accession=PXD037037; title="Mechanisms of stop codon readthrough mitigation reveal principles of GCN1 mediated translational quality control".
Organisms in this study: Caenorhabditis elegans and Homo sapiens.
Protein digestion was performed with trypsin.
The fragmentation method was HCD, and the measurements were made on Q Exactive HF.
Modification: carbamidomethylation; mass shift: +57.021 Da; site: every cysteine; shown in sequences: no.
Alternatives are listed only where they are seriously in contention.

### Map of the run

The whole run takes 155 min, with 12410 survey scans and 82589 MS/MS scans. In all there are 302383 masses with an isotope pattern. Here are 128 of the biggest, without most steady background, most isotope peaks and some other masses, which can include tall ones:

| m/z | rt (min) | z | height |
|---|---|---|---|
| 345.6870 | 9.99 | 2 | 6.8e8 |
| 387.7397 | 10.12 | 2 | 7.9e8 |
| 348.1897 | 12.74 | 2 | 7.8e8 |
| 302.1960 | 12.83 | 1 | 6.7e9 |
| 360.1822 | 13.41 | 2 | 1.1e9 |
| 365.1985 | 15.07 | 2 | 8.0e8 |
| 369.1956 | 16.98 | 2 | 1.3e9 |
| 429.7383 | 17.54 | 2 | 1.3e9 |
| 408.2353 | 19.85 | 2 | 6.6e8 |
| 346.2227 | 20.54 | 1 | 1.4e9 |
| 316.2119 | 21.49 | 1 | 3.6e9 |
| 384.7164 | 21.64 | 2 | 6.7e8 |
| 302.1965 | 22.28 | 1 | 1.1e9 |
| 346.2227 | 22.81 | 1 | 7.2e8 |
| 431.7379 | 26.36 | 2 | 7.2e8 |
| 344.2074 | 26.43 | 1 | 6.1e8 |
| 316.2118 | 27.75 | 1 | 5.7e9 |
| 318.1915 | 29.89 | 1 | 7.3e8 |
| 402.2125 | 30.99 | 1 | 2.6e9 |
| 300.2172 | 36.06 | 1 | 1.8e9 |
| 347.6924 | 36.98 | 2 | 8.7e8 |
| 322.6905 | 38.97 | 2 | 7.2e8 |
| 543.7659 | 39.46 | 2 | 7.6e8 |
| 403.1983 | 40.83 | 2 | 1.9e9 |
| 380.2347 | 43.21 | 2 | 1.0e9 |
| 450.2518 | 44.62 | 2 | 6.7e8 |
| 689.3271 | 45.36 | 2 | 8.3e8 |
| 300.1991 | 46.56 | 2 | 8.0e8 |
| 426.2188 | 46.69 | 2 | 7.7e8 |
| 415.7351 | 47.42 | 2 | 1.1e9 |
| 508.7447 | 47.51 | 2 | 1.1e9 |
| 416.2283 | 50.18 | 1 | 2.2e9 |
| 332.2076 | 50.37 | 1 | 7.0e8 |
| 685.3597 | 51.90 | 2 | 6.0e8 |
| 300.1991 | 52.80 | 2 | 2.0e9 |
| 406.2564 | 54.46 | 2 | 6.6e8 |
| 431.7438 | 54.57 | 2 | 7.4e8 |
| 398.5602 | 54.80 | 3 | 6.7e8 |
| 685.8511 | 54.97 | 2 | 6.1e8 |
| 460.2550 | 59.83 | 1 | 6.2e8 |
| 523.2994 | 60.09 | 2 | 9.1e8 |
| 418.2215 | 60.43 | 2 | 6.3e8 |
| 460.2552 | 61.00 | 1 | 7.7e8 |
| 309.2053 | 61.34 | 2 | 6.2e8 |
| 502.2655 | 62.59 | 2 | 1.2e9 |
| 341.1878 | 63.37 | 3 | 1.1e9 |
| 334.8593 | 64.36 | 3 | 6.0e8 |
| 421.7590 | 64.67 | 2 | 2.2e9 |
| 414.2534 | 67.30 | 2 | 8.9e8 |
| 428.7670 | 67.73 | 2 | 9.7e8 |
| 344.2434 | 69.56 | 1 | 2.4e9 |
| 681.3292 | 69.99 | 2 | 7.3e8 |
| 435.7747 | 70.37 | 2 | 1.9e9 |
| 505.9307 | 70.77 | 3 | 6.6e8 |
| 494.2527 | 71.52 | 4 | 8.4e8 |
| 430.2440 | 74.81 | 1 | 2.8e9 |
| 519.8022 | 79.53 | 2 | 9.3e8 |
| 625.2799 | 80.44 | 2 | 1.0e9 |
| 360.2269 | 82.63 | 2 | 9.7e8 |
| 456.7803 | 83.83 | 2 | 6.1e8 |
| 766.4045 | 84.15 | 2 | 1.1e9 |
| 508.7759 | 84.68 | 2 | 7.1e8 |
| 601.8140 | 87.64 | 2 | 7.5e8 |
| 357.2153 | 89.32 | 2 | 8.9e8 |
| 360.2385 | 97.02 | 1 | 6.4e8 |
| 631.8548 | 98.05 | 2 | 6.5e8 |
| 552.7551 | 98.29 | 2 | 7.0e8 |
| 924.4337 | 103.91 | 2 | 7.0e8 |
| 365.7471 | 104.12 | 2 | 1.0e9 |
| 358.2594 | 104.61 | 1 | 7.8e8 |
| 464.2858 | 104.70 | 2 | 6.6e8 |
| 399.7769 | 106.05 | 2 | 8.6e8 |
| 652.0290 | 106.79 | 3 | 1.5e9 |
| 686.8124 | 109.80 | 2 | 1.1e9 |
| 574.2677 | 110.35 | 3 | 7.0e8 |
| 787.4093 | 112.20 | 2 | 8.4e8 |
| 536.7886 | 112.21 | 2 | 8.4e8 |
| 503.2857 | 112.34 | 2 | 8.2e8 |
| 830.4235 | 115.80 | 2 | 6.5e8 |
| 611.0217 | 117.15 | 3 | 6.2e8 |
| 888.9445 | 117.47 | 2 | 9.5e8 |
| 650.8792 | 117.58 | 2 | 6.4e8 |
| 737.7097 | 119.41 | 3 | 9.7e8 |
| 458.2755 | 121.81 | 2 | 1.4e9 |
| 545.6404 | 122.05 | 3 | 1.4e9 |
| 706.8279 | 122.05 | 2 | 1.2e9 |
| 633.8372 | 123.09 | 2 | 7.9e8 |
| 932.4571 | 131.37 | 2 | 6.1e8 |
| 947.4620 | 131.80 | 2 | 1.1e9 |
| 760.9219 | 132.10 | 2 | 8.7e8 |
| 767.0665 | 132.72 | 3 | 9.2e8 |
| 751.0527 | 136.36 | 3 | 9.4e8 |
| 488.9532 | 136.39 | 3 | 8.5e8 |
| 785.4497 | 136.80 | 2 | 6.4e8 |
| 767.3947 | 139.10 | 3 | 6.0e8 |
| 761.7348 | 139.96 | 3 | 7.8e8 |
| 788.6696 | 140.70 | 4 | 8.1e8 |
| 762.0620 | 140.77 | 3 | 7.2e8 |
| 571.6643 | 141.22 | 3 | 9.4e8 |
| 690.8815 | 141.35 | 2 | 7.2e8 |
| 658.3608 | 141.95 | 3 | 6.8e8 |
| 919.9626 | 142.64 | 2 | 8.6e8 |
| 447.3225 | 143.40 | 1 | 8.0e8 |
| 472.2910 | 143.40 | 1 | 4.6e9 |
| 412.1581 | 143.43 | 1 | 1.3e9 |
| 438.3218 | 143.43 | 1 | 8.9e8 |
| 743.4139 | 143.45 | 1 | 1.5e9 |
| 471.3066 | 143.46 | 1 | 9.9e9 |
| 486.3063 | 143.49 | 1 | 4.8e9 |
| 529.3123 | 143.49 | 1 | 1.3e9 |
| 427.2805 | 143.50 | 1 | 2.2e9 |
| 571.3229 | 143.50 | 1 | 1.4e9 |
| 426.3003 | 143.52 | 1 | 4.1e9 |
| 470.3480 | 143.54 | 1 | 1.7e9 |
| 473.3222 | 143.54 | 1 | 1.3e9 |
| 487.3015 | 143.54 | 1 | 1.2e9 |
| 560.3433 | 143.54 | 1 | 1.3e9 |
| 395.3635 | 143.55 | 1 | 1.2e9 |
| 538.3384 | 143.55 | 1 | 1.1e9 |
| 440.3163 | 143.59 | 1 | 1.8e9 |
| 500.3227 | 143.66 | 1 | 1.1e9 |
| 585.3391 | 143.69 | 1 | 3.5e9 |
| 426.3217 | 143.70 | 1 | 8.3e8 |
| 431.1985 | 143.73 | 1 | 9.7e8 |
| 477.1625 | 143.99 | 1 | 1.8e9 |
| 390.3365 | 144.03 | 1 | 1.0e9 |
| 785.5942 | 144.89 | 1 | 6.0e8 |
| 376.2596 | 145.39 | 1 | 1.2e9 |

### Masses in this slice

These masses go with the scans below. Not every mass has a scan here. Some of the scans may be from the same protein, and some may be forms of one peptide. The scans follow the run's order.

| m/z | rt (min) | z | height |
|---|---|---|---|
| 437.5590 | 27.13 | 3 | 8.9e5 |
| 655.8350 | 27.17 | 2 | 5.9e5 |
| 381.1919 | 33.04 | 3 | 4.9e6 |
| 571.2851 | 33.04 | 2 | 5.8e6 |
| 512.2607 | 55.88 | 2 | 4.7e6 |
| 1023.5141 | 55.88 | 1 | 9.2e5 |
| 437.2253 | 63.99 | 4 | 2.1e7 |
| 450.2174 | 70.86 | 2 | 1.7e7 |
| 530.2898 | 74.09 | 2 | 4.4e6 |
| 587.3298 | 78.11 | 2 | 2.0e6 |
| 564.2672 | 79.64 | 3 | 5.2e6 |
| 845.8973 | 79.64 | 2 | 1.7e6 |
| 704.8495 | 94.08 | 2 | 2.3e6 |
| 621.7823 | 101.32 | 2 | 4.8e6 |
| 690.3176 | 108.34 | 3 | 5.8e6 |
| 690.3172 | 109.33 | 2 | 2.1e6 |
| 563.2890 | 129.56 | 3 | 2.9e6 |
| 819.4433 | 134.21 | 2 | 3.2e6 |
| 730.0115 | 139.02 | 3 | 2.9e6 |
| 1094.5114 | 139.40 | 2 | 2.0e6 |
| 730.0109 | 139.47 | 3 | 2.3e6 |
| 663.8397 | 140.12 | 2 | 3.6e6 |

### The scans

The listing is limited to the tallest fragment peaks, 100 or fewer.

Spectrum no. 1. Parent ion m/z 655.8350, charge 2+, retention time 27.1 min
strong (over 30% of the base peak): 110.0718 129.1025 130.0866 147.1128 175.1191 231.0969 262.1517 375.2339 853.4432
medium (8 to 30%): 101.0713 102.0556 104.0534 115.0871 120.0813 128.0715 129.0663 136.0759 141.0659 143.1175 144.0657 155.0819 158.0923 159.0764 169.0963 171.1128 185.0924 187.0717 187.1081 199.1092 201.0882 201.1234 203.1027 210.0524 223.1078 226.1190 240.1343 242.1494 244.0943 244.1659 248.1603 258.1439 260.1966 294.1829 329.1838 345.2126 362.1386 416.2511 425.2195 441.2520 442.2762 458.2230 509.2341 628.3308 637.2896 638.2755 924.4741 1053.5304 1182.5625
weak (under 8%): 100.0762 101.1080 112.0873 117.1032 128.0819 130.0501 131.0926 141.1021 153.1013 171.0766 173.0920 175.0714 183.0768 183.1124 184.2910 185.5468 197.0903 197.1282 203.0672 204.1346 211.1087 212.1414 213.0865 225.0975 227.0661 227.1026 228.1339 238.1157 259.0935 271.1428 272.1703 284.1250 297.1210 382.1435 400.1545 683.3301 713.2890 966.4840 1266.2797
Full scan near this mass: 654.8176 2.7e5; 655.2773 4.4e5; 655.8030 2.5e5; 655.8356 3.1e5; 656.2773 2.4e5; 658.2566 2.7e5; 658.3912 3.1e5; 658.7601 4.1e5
Leading candidate: KEEAPGAPDAPTK (99%)
Assigned peaks:
y1-H2O: 129.1025
y1: 147.1128
y9: 853.4432
y1-NH3: 130.0866
y4: 416.2511
internal-APG: 226.1190
y6: 628.3308
y3: 345.2126
b2-H2O: 240.1343
b2: 258.1439
immonium E: 102.0556
b4: 458.2230
internal-PGAPDA: 509.2341
y12: 1182.5625
y2: 248.1603
y11: 1053.5304
y10: 924.4741
b7: 683.3301
a1: 101.1080
internal-APD: 284.1250

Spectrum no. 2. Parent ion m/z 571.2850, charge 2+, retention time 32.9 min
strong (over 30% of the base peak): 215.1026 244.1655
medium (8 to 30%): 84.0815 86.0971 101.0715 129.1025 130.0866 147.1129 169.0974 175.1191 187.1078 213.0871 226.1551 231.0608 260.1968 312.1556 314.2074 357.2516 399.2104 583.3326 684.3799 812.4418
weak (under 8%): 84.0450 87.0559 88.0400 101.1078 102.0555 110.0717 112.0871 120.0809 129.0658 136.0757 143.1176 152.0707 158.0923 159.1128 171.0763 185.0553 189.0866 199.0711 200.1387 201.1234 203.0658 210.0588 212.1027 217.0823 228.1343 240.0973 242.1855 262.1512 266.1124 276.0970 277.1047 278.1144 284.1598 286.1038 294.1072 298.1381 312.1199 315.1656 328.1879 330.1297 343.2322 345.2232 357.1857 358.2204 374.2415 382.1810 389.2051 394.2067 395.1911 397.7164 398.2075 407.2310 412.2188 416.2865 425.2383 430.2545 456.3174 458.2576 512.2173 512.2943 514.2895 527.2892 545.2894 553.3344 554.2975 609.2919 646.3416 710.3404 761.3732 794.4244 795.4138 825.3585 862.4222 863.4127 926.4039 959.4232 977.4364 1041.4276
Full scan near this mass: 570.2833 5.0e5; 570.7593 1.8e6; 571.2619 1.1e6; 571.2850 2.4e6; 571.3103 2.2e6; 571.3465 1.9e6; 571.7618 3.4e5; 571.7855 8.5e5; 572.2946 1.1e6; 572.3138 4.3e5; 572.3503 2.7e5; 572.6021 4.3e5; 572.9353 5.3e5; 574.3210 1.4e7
Leading candidate: DDVQTAIHSR (99%)
Assigned peaks:
y6: 684.3799
immonium L/I: 86.0971
y7: 812.4418
y1: 175.1191
b2: 231.0608
y5: 583.3326
y3: 399.2104
immonium Q: 101.0715
immonium H: 110.0717
y7-NH3: 795.4138
y7-H2O++: 397.7164
y2: 262.1512
y4: 512.2943
immonium Q-NH3: 84.0450
b3: 330.1297
y7-NH3++: 398.2075
a2: 203.0658
y1-NH3: 158.0923
y7-H2O: 794.4244
b3-H2O: 312.1199
a1: 88.0400
y3-NH3: 382.1810
immonium R-NH3: 112.0871

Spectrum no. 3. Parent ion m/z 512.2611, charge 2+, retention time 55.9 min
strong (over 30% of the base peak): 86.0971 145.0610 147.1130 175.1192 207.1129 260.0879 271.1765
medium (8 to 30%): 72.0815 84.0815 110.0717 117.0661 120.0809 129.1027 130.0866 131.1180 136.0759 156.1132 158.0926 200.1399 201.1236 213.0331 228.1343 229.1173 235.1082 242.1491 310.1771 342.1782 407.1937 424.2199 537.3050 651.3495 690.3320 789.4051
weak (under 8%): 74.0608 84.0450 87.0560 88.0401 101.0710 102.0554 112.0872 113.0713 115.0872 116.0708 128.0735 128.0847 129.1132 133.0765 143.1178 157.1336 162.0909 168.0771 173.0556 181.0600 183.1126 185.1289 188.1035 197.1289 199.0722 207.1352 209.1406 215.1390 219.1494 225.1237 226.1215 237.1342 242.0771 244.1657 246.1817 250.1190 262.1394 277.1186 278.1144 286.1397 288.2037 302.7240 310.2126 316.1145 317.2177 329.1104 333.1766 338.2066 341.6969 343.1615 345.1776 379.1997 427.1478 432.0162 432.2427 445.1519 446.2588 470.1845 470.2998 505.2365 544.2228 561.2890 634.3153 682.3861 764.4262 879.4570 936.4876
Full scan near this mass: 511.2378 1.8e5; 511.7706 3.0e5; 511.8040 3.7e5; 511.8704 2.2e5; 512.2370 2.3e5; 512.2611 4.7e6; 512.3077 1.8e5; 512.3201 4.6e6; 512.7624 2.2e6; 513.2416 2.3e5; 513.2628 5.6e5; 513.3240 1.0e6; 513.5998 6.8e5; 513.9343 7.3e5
Leading candidate: SGDININYK (99%)
Assigned peaks:
immonium L/I: 86.0971
b3: 260.0879
b2: 145.0610
y1: 147.1130
y3: 424.2199
a2: 117.0661
y1-H2O: 129.1027
y5: 651.3495
y2: 310.1771
y1-NH3: 130.0866
immonium Y: 136.0759
immonium K-NH3: 84.0815
y4: 537.3050
y3-NH3: 407.1937
internal-NIN: 342.1782
y7: 879.4570
internal-DIN: 343.1615
immonium N: 87.0560
y6: 764.4262
y5-NH3: 634.3153
b3-H2O: 242.0771
immonium D: 88.0401
internal-GDI: 286.1397
b5-NH3: 470.1845
y8: 936.4876

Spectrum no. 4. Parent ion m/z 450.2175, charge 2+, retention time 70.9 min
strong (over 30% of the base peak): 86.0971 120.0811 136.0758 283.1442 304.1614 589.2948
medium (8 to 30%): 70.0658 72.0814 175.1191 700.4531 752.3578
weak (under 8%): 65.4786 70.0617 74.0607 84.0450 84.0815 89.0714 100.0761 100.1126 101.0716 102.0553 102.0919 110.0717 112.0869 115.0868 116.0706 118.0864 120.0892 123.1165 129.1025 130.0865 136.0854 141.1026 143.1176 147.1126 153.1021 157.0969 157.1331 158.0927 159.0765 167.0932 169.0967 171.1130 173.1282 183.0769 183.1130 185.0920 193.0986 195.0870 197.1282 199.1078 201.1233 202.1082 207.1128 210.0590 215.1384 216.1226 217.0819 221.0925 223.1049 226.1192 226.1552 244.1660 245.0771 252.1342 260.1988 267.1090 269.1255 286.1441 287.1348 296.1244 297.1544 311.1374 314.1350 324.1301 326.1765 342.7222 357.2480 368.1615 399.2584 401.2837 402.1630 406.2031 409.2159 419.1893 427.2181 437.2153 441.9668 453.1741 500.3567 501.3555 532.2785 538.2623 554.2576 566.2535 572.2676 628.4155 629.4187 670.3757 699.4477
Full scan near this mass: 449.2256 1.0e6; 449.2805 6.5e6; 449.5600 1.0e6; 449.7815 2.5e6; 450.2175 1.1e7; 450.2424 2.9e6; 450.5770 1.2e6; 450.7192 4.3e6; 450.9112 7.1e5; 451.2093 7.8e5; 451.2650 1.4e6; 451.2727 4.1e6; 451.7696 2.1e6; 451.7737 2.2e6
Leading candidate: FYGLDER (99%)
Assigned peaks:
immonium F: 120.0811
immonium Y: 136.0758
y2: 304.1614
y5: 589.2948
immonium L/I: 86.0971
a2: 283.1442
y1: 175.1191
y6: 752.3578
internal-GL: 171.1130
y3: 419.1893
immonium E: 102.0553
y2-NH3: 287.1348
internal-GL-CO: 143.1176
immonium E-H2O: 84.0450
y5-H2O++: 286.1441
immonium R-NH3: 112.0869
internal-DE: 245.0771
y1-NH3: 158.0927
y3-NH3: 402.1630
b2: 311.1374
y4: 532.2785
y5-NH3: 572.2676
internal-YG: 221.0925
internal-DE-CO: 217.0819
b3: 368.1615
internal-YG-CO: 193.0986
Likely also present: LEGHEIPSELPK (3+, m/z 450.24): y1 147.1126, y2 244.1660, y3 357.2480, b4 437.2153, b5 566.2535, y6 670.3757

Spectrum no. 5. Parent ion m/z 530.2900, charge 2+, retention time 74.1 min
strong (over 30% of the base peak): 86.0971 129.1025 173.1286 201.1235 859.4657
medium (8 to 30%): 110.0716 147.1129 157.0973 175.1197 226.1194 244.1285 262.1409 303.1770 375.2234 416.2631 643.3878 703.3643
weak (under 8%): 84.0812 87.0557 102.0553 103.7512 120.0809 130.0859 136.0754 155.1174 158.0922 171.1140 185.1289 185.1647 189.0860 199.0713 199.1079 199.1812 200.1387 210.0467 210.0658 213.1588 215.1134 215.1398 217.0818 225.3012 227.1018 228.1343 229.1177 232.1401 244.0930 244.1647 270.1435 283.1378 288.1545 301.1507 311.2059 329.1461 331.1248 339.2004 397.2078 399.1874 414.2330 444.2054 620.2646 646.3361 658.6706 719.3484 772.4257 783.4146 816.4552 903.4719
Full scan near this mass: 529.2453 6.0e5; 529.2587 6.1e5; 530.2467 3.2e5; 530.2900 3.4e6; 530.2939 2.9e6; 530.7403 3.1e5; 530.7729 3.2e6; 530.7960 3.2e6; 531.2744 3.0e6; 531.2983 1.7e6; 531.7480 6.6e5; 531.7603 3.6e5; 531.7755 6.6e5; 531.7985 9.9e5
Leading candidate: GVSIGN(+0.98)GVIDK (90%)
Assigned peaks:
a2: 129.1025
immonium L/I: 86.0971
y7: 703.3643
b2: 157.0973
b3: 244.1285
b3-H2O: 226.1194
y2: 262.1409
y1: 147.1129
y3: 375.2234
immonium K-NH3: 84.0812
y9: 903.4719
internal-GN(+0.98)GV: 329.1461
y6: 646.3361
y1-NH3: 130.0859
y8: 816.4552
b5: 414.2330
b4-H2O: 339.2004

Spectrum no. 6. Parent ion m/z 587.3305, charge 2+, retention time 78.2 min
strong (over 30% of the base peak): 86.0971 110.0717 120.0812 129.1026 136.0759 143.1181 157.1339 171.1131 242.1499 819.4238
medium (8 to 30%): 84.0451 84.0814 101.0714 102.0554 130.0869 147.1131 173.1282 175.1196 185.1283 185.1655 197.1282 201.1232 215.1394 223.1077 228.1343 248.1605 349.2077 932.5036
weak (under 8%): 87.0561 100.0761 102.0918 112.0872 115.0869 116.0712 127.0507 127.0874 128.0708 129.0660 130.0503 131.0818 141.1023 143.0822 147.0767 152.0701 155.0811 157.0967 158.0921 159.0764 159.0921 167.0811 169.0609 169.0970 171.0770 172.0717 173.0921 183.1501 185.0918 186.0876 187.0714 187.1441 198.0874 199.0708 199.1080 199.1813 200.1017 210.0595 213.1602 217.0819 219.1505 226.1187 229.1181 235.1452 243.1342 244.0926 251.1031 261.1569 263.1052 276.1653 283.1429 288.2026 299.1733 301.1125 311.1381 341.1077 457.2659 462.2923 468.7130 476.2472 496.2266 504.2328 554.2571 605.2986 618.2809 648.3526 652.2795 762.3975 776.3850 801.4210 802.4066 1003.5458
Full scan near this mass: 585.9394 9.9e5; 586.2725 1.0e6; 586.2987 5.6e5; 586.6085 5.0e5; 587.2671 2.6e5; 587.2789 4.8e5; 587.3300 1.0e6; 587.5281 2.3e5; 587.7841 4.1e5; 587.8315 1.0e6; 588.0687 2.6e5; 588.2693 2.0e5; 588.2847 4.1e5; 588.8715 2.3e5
Leading candidate: GIAIGNGELTTK (99%)
Assigned peaks:
immonium L/I: 86.0971
a2: 143.1181
b2: 171.1131
b3: 242.1499
y8: 819.4238
internal-IA-CO: 157.1339
y1-H2O: 129.1026
y1: 147.1131
immonium K-NH3: 84.0814
immonium E-H2O: 84.0451
y3: 349.2077
internal-LT-H2O: 197.1282
internal-LT: 215.1394
y1-NH3: 130.0869
internal-IA: 185.1283
immonium E: 102.0554
y9: 932.5036
y2: 248.1605
internal-LT-CO: 187.1441
y10: 1003.5458
y4: 462.2923
internal-EL: 243.1342
immonium N: 87.0561
internal-GE-CO: 159.0764
y7: 762.3975
y6: 648.3526
internal-GE-H2O: 169.0609
internal-GE: 187.0714
internal-GN: 172.0717
internal-NGE: 301.1125

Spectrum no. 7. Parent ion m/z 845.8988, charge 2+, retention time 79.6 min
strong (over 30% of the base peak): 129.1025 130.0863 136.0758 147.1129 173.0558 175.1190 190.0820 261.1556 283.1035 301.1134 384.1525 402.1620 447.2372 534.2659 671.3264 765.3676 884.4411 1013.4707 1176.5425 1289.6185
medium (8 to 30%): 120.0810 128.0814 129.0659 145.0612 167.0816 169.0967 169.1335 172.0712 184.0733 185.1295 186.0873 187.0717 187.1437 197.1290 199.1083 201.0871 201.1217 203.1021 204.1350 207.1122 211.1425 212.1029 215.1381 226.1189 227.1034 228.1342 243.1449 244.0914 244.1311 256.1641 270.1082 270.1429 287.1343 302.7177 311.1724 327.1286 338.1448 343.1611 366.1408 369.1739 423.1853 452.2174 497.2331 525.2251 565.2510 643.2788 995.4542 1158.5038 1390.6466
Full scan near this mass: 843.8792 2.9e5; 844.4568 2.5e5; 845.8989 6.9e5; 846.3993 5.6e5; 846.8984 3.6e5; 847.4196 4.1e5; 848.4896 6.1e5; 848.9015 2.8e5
Leading candidate: DGQTLYENVHSWNK (99%)
Assigned peaks:
y9: 1176.5425
b3: 301.1134
immonium Y: 136.0758
y1-H2O: 129.1025
y5: 671.3264
b4-H2O: 384.1525
y1: 147.1129
y2: 261.1556
b4: 402.1620
y8: 1013.4707
y4: 534.2659
b2: 173.0558
y7: 884.4411
y10: 1289.6185
b3-H2O: 283.1035
y3: 447.2372
y1-NH3: 130.0863
internal-TL-CO: 187.1437
internal-EN: 244.0914
b5-H2O: 497.2331
internal-GQ: 186.0873
internal-TL: 215.1381
internal-ENV: 343.1611
internal-TL-H2O: 197.1290
a2: 145.0612
y2-NH3: 244.1311
internal-GQT: 287.1343
y2-H2O: 243.1449

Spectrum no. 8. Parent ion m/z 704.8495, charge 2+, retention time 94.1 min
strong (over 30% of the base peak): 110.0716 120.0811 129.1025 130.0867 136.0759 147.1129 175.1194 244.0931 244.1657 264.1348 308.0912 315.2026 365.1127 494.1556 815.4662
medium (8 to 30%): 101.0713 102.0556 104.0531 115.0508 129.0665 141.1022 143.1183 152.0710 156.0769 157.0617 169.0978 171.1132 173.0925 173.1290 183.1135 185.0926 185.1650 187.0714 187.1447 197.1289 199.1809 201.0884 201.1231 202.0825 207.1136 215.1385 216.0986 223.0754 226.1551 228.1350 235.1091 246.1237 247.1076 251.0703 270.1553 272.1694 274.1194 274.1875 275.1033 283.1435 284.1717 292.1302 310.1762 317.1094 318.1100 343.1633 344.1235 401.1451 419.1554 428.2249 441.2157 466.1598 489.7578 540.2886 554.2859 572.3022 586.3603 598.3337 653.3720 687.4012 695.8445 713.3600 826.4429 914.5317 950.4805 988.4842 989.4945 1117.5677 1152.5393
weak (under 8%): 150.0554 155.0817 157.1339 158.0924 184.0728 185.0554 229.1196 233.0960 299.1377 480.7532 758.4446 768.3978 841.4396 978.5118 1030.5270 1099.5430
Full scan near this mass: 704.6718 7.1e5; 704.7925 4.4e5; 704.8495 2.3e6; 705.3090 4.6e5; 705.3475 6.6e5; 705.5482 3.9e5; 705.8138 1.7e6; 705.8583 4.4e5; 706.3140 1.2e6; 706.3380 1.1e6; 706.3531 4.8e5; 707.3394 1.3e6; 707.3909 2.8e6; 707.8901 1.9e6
Leading candidate: QYSGFLDGLSGHK (99%)
Assigned peaks:
immonium Y: 136.0759
y1: 147.1129
immonium F: 120.0811
y1-H2O: 129.1025
immonium H: 110.0716
a2: 264.1348
y1-NH3: 130.0867
y6: 598.3337
y11: 1117.5677
y7: 713.3600
y8: 826.4429
a1: 101.0713
precursor-H2O++: 695.8445
b2: 292.1302
y4: 428.2249
b4-NH3: 419.1554
y2: 284.1717
b2-H2O: 274.1194
b2-NH3: 275.1033
y10: 1030.5270
y11-H2O: 1099.5430

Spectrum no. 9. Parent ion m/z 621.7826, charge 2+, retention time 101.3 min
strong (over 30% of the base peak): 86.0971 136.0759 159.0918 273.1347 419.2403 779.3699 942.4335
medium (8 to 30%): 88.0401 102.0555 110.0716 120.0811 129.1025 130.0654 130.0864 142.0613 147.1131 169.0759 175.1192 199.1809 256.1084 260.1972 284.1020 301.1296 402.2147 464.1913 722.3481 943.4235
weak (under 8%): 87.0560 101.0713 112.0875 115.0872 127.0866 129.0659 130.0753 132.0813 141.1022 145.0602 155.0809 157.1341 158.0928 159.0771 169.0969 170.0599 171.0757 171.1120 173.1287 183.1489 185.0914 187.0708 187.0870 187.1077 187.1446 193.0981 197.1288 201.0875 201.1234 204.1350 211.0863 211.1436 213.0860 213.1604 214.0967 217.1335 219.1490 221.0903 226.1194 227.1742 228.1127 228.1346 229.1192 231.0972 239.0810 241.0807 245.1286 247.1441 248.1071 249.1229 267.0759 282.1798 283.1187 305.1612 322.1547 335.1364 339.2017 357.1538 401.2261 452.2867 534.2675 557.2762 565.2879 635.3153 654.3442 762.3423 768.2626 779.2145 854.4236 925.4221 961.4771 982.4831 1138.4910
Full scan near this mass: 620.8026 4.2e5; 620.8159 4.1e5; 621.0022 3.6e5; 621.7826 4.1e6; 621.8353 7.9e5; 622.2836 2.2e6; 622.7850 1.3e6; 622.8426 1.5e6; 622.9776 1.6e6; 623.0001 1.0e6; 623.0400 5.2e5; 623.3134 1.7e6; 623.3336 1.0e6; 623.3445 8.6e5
Leading candidate: NWYGSTDPFR (99%)
Assigned peaks:
y3: 419.2403
a2: 273.1347
y8: 942.4335
y7: 779.3699
immonium W: 159.0918
immonium Y: 136.0759
b2: 301.1296
y1: 175.1192
immonium F: 120.0811
y3-NH3: 402.2147
b2-NH3: 284.1020
immonium D: 88.0401
b3: 464.1913
y6: 722.3481
b2-H2O: 283.1187
a1: 87.0560
y5: 635.3153
y4: 534.2675
internal-PF: 245.1286
internal-DP: 213.0860
internal-PF-CO: 217.1335
internal-DP-CO: 185.0914
y7-NH3: 762.3423
internal-GS: 145.0602
internal-YG-CO: 193.0981
y1-NH3: 158.0928
immonium R-NH3: 112.0875
internal-YG: 221.0903
y2-NH3: 305.1612

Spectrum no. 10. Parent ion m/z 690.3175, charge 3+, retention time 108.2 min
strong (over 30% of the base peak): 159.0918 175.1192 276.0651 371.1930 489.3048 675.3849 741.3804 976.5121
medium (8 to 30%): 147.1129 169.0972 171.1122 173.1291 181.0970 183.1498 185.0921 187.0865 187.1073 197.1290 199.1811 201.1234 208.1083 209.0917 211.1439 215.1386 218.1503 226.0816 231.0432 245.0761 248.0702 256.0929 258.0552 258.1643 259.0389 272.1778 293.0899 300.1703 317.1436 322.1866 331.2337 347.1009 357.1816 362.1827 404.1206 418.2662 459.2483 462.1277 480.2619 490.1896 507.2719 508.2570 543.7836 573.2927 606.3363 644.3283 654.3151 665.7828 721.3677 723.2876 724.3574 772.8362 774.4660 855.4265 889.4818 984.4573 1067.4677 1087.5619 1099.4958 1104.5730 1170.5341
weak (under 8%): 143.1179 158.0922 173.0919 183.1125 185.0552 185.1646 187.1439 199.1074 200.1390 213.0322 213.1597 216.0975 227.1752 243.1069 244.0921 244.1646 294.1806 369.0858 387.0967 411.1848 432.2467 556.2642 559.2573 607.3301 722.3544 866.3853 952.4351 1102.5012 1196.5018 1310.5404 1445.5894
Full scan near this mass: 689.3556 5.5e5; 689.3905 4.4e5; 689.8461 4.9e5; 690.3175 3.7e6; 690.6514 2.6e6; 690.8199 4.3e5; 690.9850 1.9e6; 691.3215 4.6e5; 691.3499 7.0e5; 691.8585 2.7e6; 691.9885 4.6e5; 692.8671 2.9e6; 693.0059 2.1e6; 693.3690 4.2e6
Leading candidate: QPLWVDCADENPANHFR (99%)
Assigned peaks:
y6: 741.3804
immonium W: 159.0918
y6++: 371.1930
y1: 175.1192
y4: 573.2927
y5: 644.3283
y7: 855.4265
b4-NH3: 508.2570
y8: 984.4573
b9-H2O: 1067.4677
y2: 322.1866
y3: 459.2483
b6-H2O: 721.3677
y12++: 723.2876
y9: 1099.4958
internal-DCA: 347.1009
b2-H2O: 208.1083
b2-NH3: 209.0917
y10: 1170.5341
y6-NH3: 724.3574
y13++: 772.8362
internal-DCAD: 462.1277
b4-H2O: 507.2719
y11++: 665.7828
b5-H2O: 606.3363
y4-NH3: 556.2642
y12: 1445.5894
y1-NH3: 158.0922
b6-NH3: 722.3544
b11-H2O: 1310.5404
b10-H2O: 1196.5018
b5-NH3: 607.3301
b8-H2O: 952.4351

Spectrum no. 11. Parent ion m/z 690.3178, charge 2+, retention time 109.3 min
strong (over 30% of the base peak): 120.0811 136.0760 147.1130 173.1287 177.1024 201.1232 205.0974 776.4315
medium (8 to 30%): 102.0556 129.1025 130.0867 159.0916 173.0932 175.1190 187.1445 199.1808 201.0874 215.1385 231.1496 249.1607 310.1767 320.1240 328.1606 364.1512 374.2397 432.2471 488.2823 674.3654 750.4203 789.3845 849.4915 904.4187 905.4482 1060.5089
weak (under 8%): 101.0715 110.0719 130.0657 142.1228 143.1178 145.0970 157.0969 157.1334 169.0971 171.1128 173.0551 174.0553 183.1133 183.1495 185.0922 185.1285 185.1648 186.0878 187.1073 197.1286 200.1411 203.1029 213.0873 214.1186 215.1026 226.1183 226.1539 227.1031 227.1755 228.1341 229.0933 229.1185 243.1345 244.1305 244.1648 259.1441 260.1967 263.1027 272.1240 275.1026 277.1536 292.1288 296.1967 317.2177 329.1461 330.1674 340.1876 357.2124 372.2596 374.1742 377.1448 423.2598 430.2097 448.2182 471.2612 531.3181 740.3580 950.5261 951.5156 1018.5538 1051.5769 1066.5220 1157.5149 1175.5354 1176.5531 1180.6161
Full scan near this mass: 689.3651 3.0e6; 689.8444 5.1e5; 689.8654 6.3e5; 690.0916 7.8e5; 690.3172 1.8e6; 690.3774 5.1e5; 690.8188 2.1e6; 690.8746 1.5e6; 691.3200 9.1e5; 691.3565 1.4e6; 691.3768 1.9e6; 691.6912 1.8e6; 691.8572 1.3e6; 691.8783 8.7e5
Leading candidate: GFN(+0.98)GVDDWNNLK (99%)
Assigned peaks:
a2: 177.1024
immonium F: 120.0811
y1: 147.1130
b2: 205.0974
y7: 904.4187
y1-H2O: 129.1025
immonium W: 159.0916
y1-NH3: 130.0867
y5: 674.3654
b3: 320.1240
y9: 1060.5089
y4: 488.2823
y3: 374.2397
y6: 789.3845
b4: 377.1448
y10: 1175.5354
internal-N(+0.98)GV: 272.1240
y2: 260.1967
y3-NH3: 357.2124
y10-H2O: 1157.5149
y4-NH3: 471.2612
a3: 292.1288

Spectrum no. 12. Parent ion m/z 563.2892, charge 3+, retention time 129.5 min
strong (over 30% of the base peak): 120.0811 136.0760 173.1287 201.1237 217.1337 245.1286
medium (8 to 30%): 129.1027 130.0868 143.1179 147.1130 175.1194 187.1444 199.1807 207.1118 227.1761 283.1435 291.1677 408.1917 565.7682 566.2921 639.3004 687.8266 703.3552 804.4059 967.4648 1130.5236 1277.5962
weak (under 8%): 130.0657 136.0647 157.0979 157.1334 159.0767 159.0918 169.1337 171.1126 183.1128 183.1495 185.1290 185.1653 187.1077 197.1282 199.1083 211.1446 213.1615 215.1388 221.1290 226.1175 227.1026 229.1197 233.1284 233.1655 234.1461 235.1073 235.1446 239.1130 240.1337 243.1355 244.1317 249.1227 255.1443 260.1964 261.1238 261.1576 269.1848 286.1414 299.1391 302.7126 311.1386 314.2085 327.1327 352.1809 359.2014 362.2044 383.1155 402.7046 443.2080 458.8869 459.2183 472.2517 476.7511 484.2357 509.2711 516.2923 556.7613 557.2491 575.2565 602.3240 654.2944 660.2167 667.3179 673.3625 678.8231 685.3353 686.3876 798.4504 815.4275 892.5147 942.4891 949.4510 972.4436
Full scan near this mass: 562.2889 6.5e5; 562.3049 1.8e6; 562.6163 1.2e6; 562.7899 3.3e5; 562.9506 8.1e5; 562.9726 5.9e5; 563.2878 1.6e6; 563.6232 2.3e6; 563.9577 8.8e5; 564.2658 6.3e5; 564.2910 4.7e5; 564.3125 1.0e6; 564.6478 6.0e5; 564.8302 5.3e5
Leading candidate: SLIPFYYTHGFAGSK (99%)
Assigned peaks:
a2: 173.1287
b2: 201.1237
internal-PF-CO: 217.1337
immonium Y: 136.0760
internal-PF: 245.1286
immonium F: 120.0811
internal-LI-CO: 199.1807
y6: 566.2921
y1: 147.1130
y1-H2O: 129.1027
y9: 967.4648
y10: 1130.5236
y8: 804.4059
y1-NH3: 130.0868
y7: 703.3552
internal-PFY: 408.1917
internal-FY-CO: 283.1435
y10++: 565.7682
y12++: 687.8266
internal-LI: 227.1761
y11: 1277.5962
y11++: 639.3004
y3: 291.1677
internal-FY: 311.1386
y7++: 352.1809
y9++: 484.2357
y4: 362.2044
internal-IP-CO: 183.1495
internal-YY-CO: 299.1391
internal-IP: 211.1446
y8++: 402.7046
y2: 234.1461
y5++: 255.1443
b3: 314.2085
y5: 509.2711
internal-YY: 327.1327
y12-H2O++: 678.8231
y12+++: 458.8869
internal-THGF: 443.2080
y9-H2O: 949.4510
y10-NH3++: 557.2491
internal-TH: 239.1130
y7-H2O: 685.3353
y10-H2O++: 556.7613
b2-H2O: 183.1128

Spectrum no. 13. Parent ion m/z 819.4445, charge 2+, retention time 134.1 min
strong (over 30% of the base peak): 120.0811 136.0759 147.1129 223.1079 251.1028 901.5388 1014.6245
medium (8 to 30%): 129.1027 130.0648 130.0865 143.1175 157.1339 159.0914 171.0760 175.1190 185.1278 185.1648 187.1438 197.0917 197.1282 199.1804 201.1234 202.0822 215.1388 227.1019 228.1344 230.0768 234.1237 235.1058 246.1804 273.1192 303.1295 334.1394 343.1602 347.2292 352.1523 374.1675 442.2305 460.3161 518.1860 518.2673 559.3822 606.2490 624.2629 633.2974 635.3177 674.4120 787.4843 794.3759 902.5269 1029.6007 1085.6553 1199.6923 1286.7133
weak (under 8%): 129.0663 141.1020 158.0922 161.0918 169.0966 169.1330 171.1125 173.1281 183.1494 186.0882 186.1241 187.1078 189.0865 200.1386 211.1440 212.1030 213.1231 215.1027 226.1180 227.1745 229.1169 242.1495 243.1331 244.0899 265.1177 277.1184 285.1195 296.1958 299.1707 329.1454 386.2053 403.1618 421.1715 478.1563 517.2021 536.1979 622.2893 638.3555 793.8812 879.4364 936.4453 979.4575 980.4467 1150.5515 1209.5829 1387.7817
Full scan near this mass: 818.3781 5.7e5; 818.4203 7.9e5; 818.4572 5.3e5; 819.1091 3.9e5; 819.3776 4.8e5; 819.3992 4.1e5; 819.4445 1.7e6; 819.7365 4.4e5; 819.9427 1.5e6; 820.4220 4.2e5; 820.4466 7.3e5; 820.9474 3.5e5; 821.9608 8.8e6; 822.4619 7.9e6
Leading candidate: SYTSNAINIDVLTVK (99%)
Assigned peaks:
a2: 223.1079
immonium Y: 136.0759
b2: 251.1028
y8: 901.5388
y1: 147.1129
y9: 1014.6245
y1-H2O: 129.1027
y3: 347.2292
y1-NH3: 130.0865
y4: 460.3161
y6: 674.4120
y10: 1085.6553
internal-IN: 228.1344
b3-H2O: 334.1394
y5: 559.3822
internal-AI-CO: 157.1339
internal-NIDV: 442.2305
internal-SN: 202.0822
b3: 352.1523
y2: 246.1804
internal-TV: 201.1234
internal-TSNA: 374.1675
internal-AI: 185.1278
internal-TS-H2O: 171.0760
internal-NID: 343.1602
y11: 1199.6923
b6: 624.2629
internal-SNA: 273.1192
y12: 1286.7133
y7: 787.4843
internal-LT-H2O: 197.1282
internal-TSN: 303.1295
internal-LT: 215.1388
b6-H2O: 606.2490
internal-LT-CO: 187.1438
b5-NH3: 536.1979
internal-DV-CO: 187.1078
internal-IN-CO: 200.1386
internal-NA: 186.0882
internal-NA-CO: 158.0922
internal-TS: 189.0865
b4-H2O: 421.1715
internal-SNAI: 386.2053
internal-TV-CO: 173.1281
internal-YT: 265.1177
y13: 1387.7817
internal-DV: 215.1027
internal-TS-CO: 161.0918
internal-ID: 229.1169
internal-NAI: 299.1707
internal-TSN-H2O: 285.1195

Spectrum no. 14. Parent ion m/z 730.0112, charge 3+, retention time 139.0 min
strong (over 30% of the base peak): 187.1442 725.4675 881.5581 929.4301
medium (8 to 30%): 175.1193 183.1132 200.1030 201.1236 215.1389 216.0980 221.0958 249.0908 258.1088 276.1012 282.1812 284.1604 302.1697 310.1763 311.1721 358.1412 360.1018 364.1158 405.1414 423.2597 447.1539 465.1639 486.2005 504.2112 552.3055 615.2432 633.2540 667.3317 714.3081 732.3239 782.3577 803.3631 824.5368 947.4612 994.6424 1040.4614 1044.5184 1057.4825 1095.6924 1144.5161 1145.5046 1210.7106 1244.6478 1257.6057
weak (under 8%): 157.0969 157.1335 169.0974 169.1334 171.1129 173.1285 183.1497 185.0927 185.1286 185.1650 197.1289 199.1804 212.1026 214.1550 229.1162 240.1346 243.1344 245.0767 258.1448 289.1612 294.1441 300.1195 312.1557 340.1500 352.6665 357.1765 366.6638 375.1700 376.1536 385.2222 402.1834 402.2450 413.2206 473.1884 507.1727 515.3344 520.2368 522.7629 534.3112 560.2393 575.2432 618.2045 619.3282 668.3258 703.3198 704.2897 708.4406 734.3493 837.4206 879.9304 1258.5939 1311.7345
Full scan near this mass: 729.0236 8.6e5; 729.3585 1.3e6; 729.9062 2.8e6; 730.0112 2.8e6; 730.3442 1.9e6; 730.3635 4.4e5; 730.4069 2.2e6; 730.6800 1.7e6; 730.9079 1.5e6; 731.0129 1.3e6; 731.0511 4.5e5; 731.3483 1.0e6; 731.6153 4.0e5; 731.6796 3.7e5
Leading candidate: EVM(+15.99)QEVAQLSQFDDELYK (99%)
Assigned peaks:
y7: 929.4301
b5-H2O: 615.2432
y9: 1144.5161
b3-H2O: 358.1412
y2: 310.1763
b5: 633.2540
a2: 201.1236
y6: 782.3577
b6: 732.3239
b4-H2O: 486.2005
b4: 504.2112
y5: 667.3317
b6-H2O: 714.3081
b7: 803.3631
y10: 1257.6057
y8-NH3: 1040.4614
y4: 552.3055
y3: 423.2597
internal-M(+15.99)QE: 405.1414
internal-DDE: 360.1018
y8: 1057.4825
internal-VM(+15.99)Q: 375.1700
b2: 229.1162
internal-QEV: 357.1765
b3: 376.1536
b3-CH4SO: 312.1557
internal-FDDE: 507.1727
y8-H2O++: 520.2368
internal-DDEL: 473.1884
b6-CH4SO: 668.3258
Likely also present: M(+15.99)TDTIGVPILLNR (2+, m/z 729.91): y1 175.1193, b2 249.0908, y2 289.1612, b3 364.1158, y3 402.2450, b4 465.1639, y4 515.3344, y6 725.4675, y7 824.5368, y8 881.5581, y9 994.6424, y10 1095.6924, y11 1210.7106

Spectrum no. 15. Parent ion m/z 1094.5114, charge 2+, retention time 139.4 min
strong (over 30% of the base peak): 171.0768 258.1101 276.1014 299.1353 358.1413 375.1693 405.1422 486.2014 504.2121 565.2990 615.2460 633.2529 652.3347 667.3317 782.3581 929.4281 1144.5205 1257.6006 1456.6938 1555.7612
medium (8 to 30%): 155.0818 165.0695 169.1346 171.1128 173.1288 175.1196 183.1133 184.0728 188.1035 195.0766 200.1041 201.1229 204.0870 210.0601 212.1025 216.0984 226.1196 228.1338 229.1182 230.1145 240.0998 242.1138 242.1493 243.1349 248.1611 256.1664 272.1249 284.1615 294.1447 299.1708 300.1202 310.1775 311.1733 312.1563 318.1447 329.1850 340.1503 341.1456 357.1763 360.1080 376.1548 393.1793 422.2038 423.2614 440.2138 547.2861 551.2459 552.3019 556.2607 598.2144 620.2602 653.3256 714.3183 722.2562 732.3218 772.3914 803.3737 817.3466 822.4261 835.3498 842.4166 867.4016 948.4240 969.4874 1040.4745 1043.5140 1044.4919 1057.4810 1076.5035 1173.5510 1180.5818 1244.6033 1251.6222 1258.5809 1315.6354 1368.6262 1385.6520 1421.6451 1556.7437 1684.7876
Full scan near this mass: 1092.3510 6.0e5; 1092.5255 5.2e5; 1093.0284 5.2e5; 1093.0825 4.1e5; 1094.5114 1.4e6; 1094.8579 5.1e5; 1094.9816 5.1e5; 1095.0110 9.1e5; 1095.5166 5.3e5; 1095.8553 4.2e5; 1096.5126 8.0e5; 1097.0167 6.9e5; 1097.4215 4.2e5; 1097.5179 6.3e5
The same neutral mass as scan 14, at another charge and at about the same time. Shared peaks include scan 14's y3, y4, y5, y6, y7, y8, y9 and y10.
Leading candidate: EVM(+15.99)QEVAQLSQFDDELYK (99%)
Assigned peaks:
y9: 1144.5205
y12: 1456.6938
b3-H2O: 358.1413
b5-H2O: 615.2460
y10: 1257.6006
internal-M(+15.99)Q: 276.1014
internal-M(+15.99)QE: 405.1422
b4-H2O: 486.2014
y7: 929.4281
internal-VM(+15.99)Q: 375.1693
b4: 504.2121
b5: 633.2529
internal-QE: 258.1101
y13: 1555.7612
y6: 782.3581
y5: 667.3317
y2: 310.1775
a2: 201.1229
y11: 1385.6520
internal-QEV: 357.1763
y11-NH3: 1368.6262
internal-SQ-CO: 188.1035
y4: 552.3019
y3: 423.2614
y14: 1684.7876
b3: 376.1548
b6-H2O: 714.3183
b2: 229.1182
internal-SQ: 216.0984
b6: 732.3218
y8: 1057.4810
internal-QE-CO: 230.1145
y8-NH3: 1040.4745
internal-EL: 243.1349
b9: 1044.4919
internal-VAQ: 299.1708
b4-CH4SO: 440.2138
internal-QE-H2O: 240.0998
internal-AQ: 200.1041
b7: 803.3737
b3-CH4SO: 312.1563
internal-QL: 242.1493
internal-VA: 171.1128

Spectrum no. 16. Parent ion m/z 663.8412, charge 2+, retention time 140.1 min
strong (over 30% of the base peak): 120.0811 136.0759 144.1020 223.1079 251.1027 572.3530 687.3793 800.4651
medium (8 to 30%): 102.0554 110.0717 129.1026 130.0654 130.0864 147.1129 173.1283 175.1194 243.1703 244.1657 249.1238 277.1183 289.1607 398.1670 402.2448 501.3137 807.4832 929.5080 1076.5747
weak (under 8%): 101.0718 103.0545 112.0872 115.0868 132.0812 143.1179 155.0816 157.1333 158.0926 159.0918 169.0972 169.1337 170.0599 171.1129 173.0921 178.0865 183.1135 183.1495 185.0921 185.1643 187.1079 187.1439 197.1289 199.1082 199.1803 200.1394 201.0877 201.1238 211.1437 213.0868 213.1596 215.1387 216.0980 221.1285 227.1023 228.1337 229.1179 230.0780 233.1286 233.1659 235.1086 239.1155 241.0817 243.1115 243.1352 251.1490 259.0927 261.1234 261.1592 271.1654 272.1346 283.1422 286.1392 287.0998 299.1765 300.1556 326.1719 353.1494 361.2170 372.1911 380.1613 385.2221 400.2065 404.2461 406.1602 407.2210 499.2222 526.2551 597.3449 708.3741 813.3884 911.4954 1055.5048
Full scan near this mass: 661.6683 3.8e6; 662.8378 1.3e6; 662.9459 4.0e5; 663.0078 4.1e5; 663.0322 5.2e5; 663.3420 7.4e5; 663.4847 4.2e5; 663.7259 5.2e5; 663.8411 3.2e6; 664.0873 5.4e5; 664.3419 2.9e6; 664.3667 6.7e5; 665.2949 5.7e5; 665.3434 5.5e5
Leading candidate: SYFELDAVLNR (99%)
Assigned peaks:
immonium F: 120.0811
a2: 223.1079
b2: 251.1027
y5: 572.3530
y7: 800.4651
y6: 687.3793
immonium Y: 136.0759
internal-FE: 277.1183
y1: 175.1194
y8: 929.5080
y9: 1076.5747
internal-FE-CO: 249.1238
immonium E: 102.0554
y3: 402.2448
y4: 501.3137
y2: 289.1607
b3: 398.1670
internal-LD-CO: 201.1238
y2-NH3: 272.1346
internal-EL-CO: 215.1387
y3-NH3: 385.2221
internal-LD: 229.1179
internal-EL: 243.1352
internal-DAV: 286.1392
internal-AV: 171.1129
b3-H2O: 380.1613
y8-H2O: 911.4954
internal-AV-CO: 143.1179
internal-LN: 228.1337
internal-VL-CO: 185.1643
y1-NH3: 158.0926
internal-LDA: 300.1556
immonium R-NH3: 112.0872
internal-VL: 213.1596
internal-LN-CO: 200.1394

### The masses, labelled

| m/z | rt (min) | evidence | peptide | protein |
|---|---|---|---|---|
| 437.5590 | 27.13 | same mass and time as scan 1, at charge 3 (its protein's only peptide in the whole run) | KEEAPGAPDAPTK | Uncharacterized protein (O01800) (rests on one peptide) |
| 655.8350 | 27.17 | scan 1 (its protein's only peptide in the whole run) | KEEAPGAPDAPTK | Uncharacterized protein (O01800) (rests on one peptide) |
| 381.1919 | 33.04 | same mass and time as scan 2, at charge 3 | DDVQTAIHSR | Carboxypeptidase (K8ESM2) |
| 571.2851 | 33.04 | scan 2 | DDVQTAIHSR | Carboxypeptidase (K8ESM2) |
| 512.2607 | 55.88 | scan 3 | SGDININYK | Carboxypeptidase (K8ESM2) |
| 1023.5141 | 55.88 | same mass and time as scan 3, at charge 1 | SGDININYK | Carboxypeptidase (K8ESM2) |
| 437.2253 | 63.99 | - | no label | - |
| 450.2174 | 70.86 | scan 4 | FYGLDER | Carboxypeptidase (K8ESM2) |
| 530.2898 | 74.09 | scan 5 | GVSIGN(+0.98)GVIDK | Carboxypeptidase (K8ESM2) |
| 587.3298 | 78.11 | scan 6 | GIAIGNGELTTK | Carboxypeptidase (K8ESM2) |
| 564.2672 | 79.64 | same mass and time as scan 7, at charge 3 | DGQTLYENVHSWNK | Carboxypeptidase (K8ESM2) |
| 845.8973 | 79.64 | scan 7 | DGQTLYENVHSWNK | Carboxypeptidase (K8ESM2) |
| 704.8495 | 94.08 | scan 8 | QYSGFLDGLSGHK | Carboxypeptidase (K8ESM2) |
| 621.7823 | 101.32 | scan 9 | NWYGSTDPFR | Carboxypeptidase (K8ESM2) |
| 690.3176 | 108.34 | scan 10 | QPLWVDCADENPANHFR | Carboxypeptidase (K8ESM2) |
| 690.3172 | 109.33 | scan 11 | GFN(+0.98)GVDDWNNLK | Carboxypeptidase (K8ESM2) |
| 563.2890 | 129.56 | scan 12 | SLIPFYYTHGFAGSK | Carboxypeptidase (K8ESM2) |
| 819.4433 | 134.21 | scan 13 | SYTSNAINIDVLTVK | Carboxypeptidase (K8ESM2) |
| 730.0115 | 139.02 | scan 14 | EVM(+15.99)QEVAQLSQFDDELYK | sars-1 |
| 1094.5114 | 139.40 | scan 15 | EVM(+15.99)QEVAQLSQFDDELYK | sars-1 |
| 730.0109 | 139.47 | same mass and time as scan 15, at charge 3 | EVM(+15.99)QEVAQLSQFDDELYK | sars-1 |
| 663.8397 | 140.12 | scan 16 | SYFELDAVLNR | Carboxypeptidase (K8ESM2) |

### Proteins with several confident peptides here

- Scans 2, 3, 4, 5, 6, 7, 8, 9, 10, 11, 12, 13 and 16: 13 peptides of Carboxypeptidase (CELE_Y16B4A.2, K8ESM2). These scans cover residues 225-239, 587-600, 689-700, 875-885, 1283-1294, 1329-1335, 1398-1407, 1424-1433, 1435-1451, 1620-1632, 1769-1788 and 2024-2038 of its 2161 residues.